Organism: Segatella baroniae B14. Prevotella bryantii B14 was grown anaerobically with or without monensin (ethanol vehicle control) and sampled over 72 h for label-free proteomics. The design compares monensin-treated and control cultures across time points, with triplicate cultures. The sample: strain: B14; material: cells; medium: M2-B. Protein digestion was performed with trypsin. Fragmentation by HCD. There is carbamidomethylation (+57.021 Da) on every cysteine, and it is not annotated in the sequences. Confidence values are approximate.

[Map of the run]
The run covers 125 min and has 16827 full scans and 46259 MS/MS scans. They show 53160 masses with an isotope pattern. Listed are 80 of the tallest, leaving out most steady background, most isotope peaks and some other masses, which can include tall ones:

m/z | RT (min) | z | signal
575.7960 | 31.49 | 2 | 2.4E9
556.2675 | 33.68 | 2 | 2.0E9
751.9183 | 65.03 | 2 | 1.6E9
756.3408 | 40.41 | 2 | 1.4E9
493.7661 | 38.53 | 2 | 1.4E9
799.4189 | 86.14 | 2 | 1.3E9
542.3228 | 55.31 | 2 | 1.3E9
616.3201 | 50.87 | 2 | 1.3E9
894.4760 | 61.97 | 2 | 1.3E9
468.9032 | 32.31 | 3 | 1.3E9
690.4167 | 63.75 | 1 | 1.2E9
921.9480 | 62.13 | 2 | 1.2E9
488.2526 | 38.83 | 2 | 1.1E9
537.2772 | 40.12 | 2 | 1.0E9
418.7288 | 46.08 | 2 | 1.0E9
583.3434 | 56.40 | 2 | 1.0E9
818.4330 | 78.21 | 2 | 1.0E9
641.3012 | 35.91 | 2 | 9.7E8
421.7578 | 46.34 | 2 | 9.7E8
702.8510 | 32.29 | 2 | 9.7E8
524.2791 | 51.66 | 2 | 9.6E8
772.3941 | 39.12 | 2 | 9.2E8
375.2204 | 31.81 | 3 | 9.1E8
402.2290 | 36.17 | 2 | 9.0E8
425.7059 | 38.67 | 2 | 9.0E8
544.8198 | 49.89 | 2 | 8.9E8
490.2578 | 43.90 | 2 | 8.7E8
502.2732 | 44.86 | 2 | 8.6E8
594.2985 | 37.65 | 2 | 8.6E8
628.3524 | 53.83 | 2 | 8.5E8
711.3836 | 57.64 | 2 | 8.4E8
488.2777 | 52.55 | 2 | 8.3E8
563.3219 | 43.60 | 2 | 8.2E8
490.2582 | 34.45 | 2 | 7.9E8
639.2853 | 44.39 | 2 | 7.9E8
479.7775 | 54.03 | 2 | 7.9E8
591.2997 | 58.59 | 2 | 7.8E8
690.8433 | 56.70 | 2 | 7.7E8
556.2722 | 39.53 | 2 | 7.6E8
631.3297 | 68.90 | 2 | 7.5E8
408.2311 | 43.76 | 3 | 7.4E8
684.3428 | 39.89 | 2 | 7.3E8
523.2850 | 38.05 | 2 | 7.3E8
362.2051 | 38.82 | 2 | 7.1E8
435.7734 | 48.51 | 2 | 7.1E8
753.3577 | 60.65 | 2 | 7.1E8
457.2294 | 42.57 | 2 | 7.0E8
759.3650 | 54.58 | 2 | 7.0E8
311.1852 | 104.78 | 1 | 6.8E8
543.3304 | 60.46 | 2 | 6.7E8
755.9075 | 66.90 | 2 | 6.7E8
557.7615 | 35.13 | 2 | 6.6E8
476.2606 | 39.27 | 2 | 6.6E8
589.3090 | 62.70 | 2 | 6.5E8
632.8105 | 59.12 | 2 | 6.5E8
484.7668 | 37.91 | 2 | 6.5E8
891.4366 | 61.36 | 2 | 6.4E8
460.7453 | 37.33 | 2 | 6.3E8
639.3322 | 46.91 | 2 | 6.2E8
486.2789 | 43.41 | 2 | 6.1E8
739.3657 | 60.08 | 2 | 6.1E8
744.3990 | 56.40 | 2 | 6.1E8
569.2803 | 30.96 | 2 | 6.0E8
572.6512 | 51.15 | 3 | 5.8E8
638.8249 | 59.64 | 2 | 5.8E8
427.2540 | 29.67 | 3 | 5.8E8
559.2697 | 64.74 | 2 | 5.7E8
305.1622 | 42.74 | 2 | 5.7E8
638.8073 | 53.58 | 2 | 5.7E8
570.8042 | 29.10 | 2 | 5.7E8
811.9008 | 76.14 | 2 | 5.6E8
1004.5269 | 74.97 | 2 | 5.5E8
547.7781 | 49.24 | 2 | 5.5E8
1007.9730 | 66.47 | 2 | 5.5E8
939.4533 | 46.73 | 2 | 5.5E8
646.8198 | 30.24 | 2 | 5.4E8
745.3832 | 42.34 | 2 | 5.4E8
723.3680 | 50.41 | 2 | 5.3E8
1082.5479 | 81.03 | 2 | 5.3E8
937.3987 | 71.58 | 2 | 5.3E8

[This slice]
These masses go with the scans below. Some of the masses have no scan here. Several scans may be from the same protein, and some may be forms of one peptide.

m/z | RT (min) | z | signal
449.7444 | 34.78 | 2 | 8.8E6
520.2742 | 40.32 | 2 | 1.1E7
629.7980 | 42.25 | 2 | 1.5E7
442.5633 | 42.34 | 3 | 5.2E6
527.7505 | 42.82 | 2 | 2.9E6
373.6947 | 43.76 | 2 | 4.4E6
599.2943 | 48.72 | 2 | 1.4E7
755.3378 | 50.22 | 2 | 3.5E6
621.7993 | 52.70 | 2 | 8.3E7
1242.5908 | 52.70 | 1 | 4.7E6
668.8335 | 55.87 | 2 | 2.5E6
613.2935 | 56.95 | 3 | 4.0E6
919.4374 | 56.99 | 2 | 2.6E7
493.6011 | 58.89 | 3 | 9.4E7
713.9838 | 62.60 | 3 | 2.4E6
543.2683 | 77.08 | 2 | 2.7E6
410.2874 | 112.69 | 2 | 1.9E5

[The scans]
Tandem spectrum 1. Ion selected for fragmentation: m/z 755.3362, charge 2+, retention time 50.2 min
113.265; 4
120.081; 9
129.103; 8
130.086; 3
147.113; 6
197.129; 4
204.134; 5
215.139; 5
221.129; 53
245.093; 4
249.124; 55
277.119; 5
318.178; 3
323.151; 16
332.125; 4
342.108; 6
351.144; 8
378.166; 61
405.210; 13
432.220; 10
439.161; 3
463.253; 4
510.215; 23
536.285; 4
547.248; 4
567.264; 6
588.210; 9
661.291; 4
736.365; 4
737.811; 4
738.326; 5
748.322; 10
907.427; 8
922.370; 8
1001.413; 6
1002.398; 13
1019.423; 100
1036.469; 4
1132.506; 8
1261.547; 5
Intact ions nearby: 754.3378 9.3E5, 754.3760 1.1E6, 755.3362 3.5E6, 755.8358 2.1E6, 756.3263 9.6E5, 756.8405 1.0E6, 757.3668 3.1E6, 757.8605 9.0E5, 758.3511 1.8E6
Interpreted peaks: no ion series assigned
Candidates: unidentified

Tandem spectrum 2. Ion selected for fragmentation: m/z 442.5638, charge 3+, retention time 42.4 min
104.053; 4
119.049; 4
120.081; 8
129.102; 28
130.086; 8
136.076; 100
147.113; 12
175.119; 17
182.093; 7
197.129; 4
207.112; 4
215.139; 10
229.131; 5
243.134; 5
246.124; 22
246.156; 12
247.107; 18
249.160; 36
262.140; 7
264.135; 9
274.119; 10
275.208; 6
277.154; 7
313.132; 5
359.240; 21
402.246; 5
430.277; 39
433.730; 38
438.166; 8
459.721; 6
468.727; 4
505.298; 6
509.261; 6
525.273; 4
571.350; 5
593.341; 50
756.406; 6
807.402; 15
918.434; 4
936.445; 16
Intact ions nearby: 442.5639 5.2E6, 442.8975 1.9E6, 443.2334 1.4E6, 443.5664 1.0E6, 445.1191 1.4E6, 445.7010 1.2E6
Interpreted peaks:
147.113: y1
275.208: y2
505.298: y4
807.402: y7
936.445: y8
468.727: y8^2
525.273: y9^2
277.154: b2
129.102: y1-H2O
130.086: y1-NH3
918.434: y8-H2O
459.721: y8-H2O^2
249.160: a2
104.053: Imm-M
136.076: Imm-Y
Candidates:
1) LYIEGNMTEKK (confidence 0.99)
Probable second peptide in the scan: QYYALAR [z=2] - y1 175.119, y2 246.156, y3 359.240, y4 430.277, y5 593.341, y6 756.406

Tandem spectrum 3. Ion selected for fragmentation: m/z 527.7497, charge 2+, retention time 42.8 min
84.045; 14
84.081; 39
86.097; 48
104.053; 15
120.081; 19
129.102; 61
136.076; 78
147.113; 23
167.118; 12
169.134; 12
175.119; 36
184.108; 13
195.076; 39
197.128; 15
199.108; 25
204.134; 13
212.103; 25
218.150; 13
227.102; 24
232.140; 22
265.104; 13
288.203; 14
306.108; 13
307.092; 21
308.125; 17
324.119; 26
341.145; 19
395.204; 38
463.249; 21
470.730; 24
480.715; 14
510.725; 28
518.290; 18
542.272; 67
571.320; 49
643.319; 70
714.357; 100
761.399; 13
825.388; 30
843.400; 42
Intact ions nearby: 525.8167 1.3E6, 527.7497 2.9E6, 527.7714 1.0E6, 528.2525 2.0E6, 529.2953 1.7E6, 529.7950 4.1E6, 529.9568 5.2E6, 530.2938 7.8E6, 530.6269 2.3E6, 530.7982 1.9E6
Interpreted peaks:
175.119: y1
232.140: y2
395.204: y3
542.272: y4
643.319: y5
714.357: y6
843.400: y7
470.730: y8^2
212.103: b2
341.145: b3
825.388: y7-H2O
195.076: b2-NH3
324.119: b3-NH3
184.108: a2
199.108: internal PE-CO
227.102: internal PE
84.045: Imm-E-H2O
120.081: Imm-F
136.076: Imm-Y
Candidates:
1) NPEATFYGR (confidence 0.99)

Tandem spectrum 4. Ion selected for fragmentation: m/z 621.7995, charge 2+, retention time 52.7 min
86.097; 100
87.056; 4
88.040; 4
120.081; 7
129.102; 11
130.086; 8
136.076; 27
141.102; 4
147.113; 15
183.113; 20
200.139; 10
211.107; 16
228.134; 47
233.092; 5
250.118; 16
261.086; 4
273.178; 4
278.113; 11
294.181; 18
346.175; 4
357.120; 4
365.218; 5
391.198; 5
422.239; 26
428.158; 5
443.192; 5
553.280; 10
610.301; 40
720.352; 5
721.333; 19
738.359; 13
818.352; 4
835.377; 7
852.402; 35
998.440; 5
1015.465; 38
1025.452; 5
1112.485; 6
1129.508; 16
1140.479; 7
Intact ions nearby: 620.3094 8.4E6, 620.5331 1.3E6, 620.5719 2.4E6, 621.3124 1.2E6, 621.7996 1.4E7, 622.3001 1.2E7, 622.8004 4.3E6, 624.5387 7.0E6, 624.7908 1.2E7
Interpreted peaks:
147.113: y1
294.181: y2
365.218: y3
422.239: y4
553.280: y5
610.301: y6
738.359: y7
852.402: y8
1015.465: y9
1129.508: y10
228.134: b2
391.198: b3
129.102: y1-H2O
130.086: y1-NH3
721.333: y7-NH3
835.377: y8-NH3
998.440: y9-NH3
1112.485: y10-NH3
211.107: b2-NH3
200.139: a2
250.118: internal NY-CO
278.113: internal NY
86.097: Imm-L/I
87.056: Imm-N
120.081: Imm-F
136.076: Imm-Y
Candidates:
1) INYNQGMGAFK (confidence 0.99)

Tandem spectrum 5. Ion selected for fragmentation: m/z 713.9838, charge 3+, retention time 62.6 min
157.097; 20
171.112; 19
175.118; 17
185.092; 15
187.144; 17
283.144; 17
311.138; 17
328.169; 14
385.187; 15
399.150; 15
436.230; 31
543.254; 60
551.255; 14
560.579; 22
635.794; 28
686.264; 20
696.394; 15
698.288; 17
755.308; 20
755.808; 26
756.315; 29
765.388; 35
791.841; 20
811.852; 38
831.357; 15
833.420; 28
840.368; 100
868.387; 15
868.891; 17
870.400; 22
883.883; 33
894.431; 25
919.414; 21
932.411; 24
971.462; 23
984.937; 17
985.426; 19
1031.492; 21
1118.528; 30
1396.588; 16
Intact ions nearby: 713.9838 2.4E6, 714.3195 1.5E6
Interpreted peaks:
175.118: y1
436.230: y3
551.255: y4
765.388: y6
894.431: y7
1031.492: y8
1118.528: y9
756.315: y12^2
791.841: y13^2
840.368: y14^2
883.883: y15^2
932.411: y16^2
831.357: y14-H2O^2
157.097: internal PS-CO
185.092: internal PS
399.150: internal PADD
Candidates:
1) AGFPSPADDYSHETLDFNR as its M+1 isotope (confidence 0.99)

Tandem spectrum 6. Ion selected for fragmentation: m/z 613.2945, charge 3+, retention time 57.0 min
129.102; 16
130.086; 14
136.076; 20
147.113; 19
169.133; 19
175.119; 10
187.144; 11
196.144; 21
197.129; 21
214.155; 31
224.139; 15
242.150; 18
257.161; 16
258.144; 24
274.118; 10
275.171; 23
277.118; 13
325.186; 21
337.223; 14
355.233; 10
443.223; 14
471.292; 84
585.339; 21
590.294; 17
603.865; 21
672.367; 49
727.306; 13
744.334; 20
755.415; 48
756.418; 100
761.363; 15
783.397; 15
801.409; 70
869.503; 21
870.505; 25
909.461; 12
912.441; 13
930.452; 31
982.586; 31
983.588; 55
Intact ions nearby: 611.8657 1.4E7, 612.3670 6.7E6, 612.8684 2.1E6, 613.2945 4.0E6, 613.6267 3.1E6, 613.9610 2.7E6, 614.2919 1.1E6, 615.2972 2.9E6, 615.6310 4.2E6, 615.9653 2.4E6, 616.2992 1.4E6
Interpreted peaks:
147.113: y1
275.171: y2
471.292: y4
585.339: y5
672.367: y6
801.409: y7
930.452: y8
443.223: b4
590.294: b5
761.363: b7
129.102: y1-H2O
130.086: y1-NH3
257.161: y2-H2O
258.144: y2-NH3
783.397: y7-H2O
912.441: y8-H2O
197.129: b2-H2O
744.334: b7-NH3
187.144: a2
277.118: internal FE
325.186: internal PVQ
Candidates:
1) LTNNFGNFEESNPVQK (confidence 0.99)

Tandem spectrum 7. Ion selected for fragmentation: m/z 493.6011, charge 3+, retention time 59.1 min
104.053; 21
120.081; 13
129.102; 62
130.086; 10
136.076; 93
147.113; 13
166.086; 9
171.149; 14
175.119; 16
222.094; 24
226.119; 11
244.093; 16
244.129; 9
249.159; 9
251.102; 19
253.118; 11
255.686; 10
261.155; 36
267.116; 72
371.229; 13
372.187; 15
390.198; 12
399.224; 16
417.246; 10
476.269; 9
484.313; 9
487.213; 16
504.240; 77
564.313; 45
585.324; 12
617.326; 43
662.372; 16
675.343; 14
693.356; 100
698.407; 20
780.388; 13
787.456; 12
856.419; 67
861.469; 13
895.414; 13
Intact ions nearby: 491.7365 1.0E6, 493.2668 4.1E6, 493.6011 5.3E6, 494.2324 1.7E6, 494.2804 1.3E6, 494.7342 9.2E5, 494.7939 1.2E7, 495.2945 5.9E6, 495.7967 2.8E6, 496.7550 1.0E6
Interpreted peaks: no ion series assigned
Candidates: unknown
Several fragments fit a peptide of similar m/z: IKELVDYLNENK [z=3] - y1 147.113, y2 261.155, b3 371.229, y3 390.198, b4 484.313, y4 504.240, y5 617.326, b6 698.407, y6 780.388, b7 861.469, y7 895.414

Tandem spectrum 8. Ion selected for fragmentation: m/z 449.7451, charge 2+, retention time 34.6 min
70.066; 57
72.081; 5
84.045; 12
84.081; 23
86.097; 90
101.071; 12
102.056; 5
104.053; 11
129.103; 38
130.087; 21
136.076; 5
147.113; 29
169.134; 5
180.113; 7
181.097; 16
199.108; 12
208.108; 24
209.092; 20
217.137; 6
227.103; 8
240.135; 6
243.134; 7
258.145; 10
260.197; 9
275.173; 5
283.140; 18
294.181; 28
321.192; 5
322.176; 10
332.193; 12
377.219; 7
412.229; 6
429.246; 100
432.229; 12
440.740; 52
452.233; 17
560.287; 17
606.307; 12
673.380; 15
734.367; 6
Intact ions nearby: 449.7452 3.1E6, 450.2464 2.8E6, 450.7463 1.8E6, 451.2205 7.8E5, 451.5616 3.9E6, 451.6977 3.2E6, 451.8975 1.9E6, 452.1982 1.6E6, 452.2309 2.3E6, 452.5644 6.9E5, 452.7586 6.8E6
Interpreted peaks:
147.113: y1
275.173: y2
332.193: y3
429.246: y4
560.287: y5
129.103: y1-H2O
130.087: y1-NH3
258.145: y2-NH3
208.108: b2-H2O
209.092: b2-NH3
321.192: b3-H2O
322.176: b3-NH3
452.233: b4-H2O
606.307: b6-H2O
734.367: b7-H2O
101.071: a1
440.740: precursor-H2O^2
283.140: internal PGQ
70.066: Imm-P
84.045: Imm-Q-NH3
84.081: Imm-K-NH3
86.097: Imm-L/I
104.053: Imm-M
Candidates:
1) QPIMPGQK (confidence 0.99)

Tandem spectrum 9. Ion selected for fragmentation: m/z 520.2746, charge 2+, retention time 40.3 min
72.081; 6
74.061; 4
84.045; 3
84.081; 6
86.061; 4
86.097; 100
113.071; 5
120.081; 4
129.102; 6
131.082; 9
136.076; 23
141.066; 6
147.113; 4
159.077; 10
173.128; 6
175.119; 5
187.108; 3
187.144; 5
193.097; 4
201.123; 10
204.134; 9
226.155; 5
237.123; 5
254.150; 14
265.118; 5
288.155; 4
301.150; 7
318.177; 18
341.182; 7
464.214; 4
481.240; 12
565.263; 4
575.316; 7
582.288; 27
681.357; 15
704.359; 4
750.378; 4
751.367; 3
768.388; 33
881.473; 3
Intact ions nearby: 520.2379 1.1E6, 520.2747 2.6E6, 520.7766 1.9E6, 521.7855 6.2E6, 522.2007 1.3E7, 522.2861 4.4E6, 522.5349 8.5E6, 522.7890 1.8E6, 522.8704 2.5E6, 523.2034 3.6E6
Interpreted peaks:
147.113: y1
204.134: y2
318.177: y3
481.240: y4
582.288: y5
681.357: y6
341.182: y6^2
768.388: y7
881.473: y8
159.077: b2
129.102: y1-H2O
187.108: y2-NH3
301.150: y3-NH3
464.214: y4-NH3
565.263: y5-NH3
750.378: y7-H2O
751.367: y7-NH3
141.066: b2-H2O
254.150: b3-H2O
704.359: b7-H2O
131.082: a2
173.128: internal IS-CO
201.123: internal IS
237.123: internal TY-CO
265.118: internal TY
288.155: internal SVT
72.081: Imm-V
74.061: Imm-T
84.081: Imm-K-NH3
86.097: Imm-L/I
136.076: Imm-Y
Candidates:
1) GTISVTYNGK (confidence 0.99)

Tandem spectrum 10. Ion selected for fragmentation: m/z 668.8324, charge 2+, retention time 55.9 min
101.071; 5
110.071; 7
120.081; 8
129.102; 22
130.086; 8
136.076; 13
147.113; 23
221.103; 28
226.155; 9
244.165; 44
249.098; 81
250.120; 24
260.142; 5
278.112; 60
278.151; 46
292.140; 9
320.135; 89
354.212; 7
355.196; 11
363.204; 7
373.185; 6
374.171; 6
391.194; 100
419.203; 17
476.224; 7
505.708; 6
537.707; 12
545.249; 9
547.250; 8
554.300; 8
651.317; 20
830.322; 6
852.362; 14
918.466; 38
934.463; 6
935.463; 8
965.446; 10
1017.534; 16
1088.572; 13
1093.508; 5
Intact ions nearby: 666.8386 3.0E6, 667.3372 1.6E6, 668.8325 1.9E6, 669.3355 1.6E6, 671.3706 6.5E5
Interpreted peaks:
147.113: y1
129.102: y1-H2O
130.086: y1-NH3
120.081: Imm-F
136.076: Imm-Y
Candidates:
1) KGFAM[+15.9949]VVYDYK (confidence 0.40)

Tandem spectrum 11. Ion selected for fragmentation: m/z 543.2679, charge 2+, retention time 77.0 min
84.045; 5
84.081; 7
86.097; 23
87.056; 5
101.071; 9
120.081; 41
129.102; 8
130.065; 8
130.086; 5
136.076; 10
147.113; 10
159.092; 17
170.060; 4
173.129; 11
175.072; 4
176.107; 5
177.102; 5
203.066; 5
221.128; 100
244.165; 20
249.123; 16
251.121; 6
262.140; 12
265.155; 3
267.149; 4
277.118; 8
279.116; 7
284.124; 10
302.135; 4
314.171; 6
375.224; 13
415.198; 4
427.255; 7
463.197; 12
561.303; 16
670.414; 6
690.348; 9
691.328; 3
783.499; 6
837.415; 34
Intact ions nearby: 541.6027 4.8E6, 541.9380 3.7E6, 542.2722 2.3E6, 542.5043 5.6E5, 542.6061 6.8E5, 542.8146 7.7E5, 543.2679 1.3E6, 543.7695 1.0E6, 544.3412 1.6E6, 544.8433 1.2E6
Interpreted peaks:
147.113: y1
262.140: y2
375.224: y3
561.303: y4
690.348: y5
837.415: y6
249.123: b2
129.102: y1-H2O
130.086: y1-NH3
221.128: a2
277.118: internal FE
415.198: internal WLD
463.197: internal FEW
84.045: Imm-E-H2O
84.081: Imm-K-NH3
86.097: Imm-L/I
120.081: Imm-F
159.092: Imm-W
Candidates:
1) TFFEWLDK (confidence 0.99)

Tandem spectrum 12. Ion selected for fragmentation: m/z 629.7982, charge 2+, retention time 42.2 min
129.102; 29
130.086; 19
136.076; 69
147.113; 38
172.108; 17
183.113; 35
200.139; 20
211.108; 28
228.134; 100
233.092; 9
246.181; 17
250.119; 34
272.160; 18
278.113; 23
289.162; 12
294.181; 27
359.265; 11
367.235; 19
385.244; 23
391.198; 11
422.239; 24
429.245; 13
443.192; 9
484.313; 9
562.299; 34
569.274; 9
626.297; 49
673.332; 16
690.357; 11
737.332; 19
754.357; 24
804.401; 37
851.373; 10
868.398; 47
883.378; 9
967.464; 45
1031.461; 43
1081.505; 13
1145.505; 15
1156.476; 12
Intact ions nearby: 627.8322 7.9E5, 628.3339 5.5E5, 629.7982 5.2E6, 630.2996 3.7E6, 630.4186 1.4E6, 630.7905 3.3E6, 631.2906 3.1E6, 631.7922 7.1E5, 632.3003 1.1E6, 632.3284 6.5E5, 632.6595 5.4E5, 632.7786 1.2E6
Against scan 4, this peptide measures about 16.00 Da heavier. Recurring here: scan 4's b2, b3, y1, y2 and y4. Moved by the same mass: scan 4's y5 to 569.274, y6 to 626.297, y7 to 754.357, y8 to 868.398, y9 to 1031.461.
Interpreted peaks:
147.113: y1
294.181: y2
422.239: y4
569.274: y5
626.297: y6
754.357: y7
868.398: y8
1031.461: y9
1145.505: y10
228.134: b2
391.198: b3
129.102: y1-H2O
130.086: y1-NH3
562.299: y6-CH4SO
690.357: y7-CH4SO
737.332: y7-NH3
804.401: y8-CH4SO
851.373: y8-NH3
967.464: y9-CH4SO
1081.505: y10-CH4SO
211.108: b2-NH3
200.139: a2
250.119: internal NY-CO
278.113: internal NY
136.076: Imm-Y
Candidates:
1) INYNQGM[+15.9949]GAFK (confidence 0.99)

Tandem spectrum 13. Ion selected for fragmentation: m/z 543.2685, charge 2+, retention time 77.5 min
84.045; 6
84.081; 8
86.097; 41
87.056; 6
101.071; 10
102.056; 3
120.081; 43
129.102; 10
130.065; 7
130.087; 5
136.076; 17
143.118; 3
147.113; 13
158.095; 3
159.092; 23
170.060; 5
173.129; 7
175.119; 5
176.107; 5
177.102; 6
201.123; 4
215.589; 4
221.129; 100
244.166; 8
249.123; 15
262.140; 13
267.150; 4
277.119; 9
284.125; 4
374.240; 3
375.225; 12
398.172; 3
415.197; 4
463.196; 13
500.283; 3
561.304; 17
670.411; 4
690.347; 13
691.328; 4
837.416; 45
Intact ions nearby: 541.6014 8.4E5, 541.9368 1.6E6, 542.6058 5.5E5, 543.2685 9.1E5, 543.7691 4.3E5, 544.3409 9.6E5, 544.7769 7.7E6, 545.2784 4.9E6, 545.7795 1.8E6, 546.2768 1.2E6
Same precursor as scan 11 and at about the same time. Shared peaks include that scan's b2, y1, y2, y3, y4, y5 and y6.
Interpreted peaks:
147.113: y1
262.140: y2
375.225: y3
561.304: y4
690.347: y5
837.416: y6
249.123: b2
129.102: y1-H2O
130.087: y1-NH3
221.129: a2
277.119: internal FE
415.197: internal WLD
463.196: internal FEW
84.045: Imm-E-H2O
84.081: Imm-K-NH3
86.097: Imm-L/I
102.056: Imm-E
120.081: Imm-F
159.092: Imm-W
Candidates:
1) TFFEWLDK (confidence 0.99)

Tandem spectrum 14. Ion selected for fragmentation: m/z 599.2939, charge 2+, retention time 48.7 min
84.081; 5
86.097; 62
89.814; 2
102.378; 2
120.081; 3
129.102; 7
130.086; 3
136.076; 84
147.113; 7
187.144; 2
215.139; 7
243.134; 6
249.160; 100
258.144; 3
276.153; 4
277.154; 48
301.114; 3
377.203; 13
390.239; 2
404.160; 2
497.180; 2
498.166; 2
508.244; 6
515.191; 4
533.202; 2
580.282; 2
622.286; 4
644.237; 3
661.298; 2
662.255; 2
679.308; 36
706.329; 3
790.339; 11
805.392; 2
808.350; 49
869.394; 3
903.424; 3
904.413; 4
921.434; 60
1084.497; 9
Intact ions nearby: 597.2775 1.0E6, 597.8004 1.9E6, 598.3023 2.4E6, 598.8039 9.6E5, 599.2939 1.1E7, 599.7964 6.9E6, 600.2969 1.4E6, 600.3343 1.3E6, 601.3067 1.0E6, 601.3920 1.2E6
Against scan 2, the neutral mass is about 128.10 Da lighter. Recurring here: scan 2's b2 and y1. Moved by the same mass: scan 2's y4 to 377.203 (y3 here), y7 to 679.308 (y6 here), y8 to 808.350 (y7 here).
Interpreted peaks:
147.113: y1
276.153: y2
377.203: y3
508.244: y4
622.286: y5
679.308: y6
808.350: y7
921.434: y8
1084.497: y9
277.154: b2
390.239: b3
129.102: y1-H2O
130.086: y1-NH3
258.144: y2-H2O
661.298: y6-H2O
790.339: y7-H2O
903.424: y8-H2O
249.160: a2
215.139: internal IE-CO
243.134: internal IE
301.114: internal EGN
404.160: internal GNMT
84.081: Imm-K-NH3
86.097: Imm-L/I
136.076: Imm-Y
Candidates:
1) LYIEGNMTEK (confidence 0.99)

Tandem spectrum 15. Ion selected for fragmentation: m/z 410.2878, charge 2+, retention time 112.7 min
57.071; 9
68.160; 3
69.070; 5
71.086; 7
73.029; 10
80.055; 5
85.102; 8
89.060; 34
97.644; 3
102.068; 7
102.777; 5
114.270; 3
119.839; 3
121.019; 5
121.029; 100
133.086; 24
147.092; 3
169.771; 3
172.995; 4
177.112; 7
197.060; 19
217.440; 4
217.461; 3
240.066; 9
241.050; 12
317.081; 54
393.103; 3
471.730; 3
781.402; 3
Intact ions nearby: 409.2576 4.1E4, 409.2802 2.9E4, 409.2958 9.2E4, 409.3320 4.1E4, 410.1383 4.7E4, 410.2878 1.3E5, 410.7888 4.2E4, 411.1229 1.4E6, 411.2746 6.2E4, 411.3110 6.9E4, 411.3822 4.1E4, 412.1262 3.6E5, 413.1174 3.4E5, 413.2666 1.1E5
Interpreted peaks: no ion series assigned
Candidates: no confident match

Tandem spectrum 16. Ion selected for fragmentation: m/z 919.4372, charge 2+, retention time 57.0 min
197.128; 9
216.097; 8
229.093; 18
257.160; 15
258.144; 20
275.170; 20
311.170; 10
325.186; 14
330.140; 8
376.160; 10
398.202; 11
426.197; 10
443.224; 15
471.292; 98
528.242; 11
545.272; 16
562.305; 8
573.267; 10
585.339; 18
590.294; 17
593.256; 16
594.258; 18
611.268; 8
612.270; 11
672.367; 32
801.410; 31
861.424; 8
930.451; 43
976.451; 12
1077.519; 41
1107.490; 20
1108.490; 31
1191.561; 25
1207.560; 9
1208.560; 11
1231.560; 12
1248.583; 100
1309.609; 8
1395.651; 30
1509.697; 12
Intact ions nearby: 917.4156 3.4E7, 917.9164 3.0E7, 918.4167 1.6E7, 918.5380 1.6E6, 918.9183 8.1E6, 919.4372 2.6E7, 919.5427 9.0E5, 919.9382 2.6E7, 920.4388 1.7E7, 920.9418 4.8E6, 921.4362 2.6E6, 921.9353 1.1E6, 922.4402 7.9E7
The same neutral mass as scan 6, in a different charge state and at about the same time. Recurring here: scan 6's b4, b5, y2, y4, y5, y6, y7 and y8.
Interpreted peaks:
275.170: y2
471.292: y4
585.339: y5
672.367: y6
801.410: y7
930.451: y8
1077.519: y9
1191.561: y10
1248.583: y11
1395.651: y12
1509.697: y13
443.224: b4
590.294: b5
257.160: y2-H2O
258.144: y2-NH3
1231.560: y11-NH3
197.128: b2-H2O
311.170: b3-H2O
426.197: b4-NH3
573.267: b5-NH3
216.097: internal TN
229.093: internal NN
325.186: internal PVQ
330.140: internal TNN
376.160: internal NNF
398.202: internal SNPV
Candidates:
1) LTNNFGNFEESNPVQK (confidence 0.99)

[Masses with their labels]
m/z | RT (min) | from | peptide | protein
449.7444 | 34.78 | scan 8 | QPIMPGQK | Lipoprotein (D8DYT9)
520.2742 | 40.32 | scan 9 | GTISVTYNGK | Lipoprotein (D8DYT9)
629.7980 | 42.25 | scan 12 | INYNQGM[+15.9949]GAFK | Prolyl oligopeptidase family protein (D8DWZ4)
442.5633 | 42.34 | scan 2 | LYIEGNMTEKK | Lipoprotein (D8DYT9)
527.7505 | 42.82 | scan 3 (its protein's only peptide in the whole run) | NPEATFYGR | Protein UmuD (D8DX23) (rests on one peptide)
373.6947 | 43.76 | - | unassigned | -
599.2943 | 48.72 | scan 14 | LYIEGNMTEK | Lipoprotein (D8DYT9)
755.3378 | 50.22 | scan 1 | unassigned | -
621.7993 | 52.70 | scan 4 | INYNQGMGAFK | Prolyl oligopeptidase family protein (D8DWZ4)
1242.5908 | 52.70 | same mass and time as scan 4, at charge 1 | INYNQGMGAFK | Prolyl oligopeptidase family protein (D8DWZ4)
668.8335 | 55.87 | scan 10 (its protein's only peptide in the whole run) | KGFAM[+15.9949]VVYDYK (only a guess) | Putative mobilization protein (D8DYG7), if the peptide is right (rests on one peptide)
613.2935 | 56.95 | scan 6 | LTNNFGNFEESNPVQK | Lipoprotein (D8DYT9)
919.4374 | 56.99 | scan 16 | LTNNFGNFEESNPVQK | Lipoprotein (D8DYT9)
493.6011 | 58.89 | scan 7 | unassigned | -
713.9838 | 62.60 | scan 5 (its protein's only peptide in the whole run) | AGFPSPADDYSHETLDFNR as its M+1 isotope | Protein UmuD (D8DX23) (rests on one peptide)
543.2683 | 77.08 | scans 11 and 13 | TFFEWLDK | Prolyl oligopeptidase family protein (D8DWZ4)
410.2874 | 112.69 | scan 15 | unassigned | -

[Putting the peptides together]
- Scans 2, 6, 8, 9, 14 and 16: 5 peptides of Lipoprotein (PBR_2584, D8DYT9, Segatella baroniae). These scans cover residues 29-44, 76-93 and 117-127 of its 127 residues.
- Scans 3 and 5: 2 peptides of Protein UmuD (PBR_2646, D8DX23, Segatella baroniae). These scans cover residues 25-43 and 48-56 of its 144 residues.
- Scans 4, 11, 12 and 13: 2 peptides of Prolyl oligopeptidase family protein (PBR_2222, D8DWZ4, Segatella baroniae). These scans cover residues 641-651 and 684-691 of its 695 residues.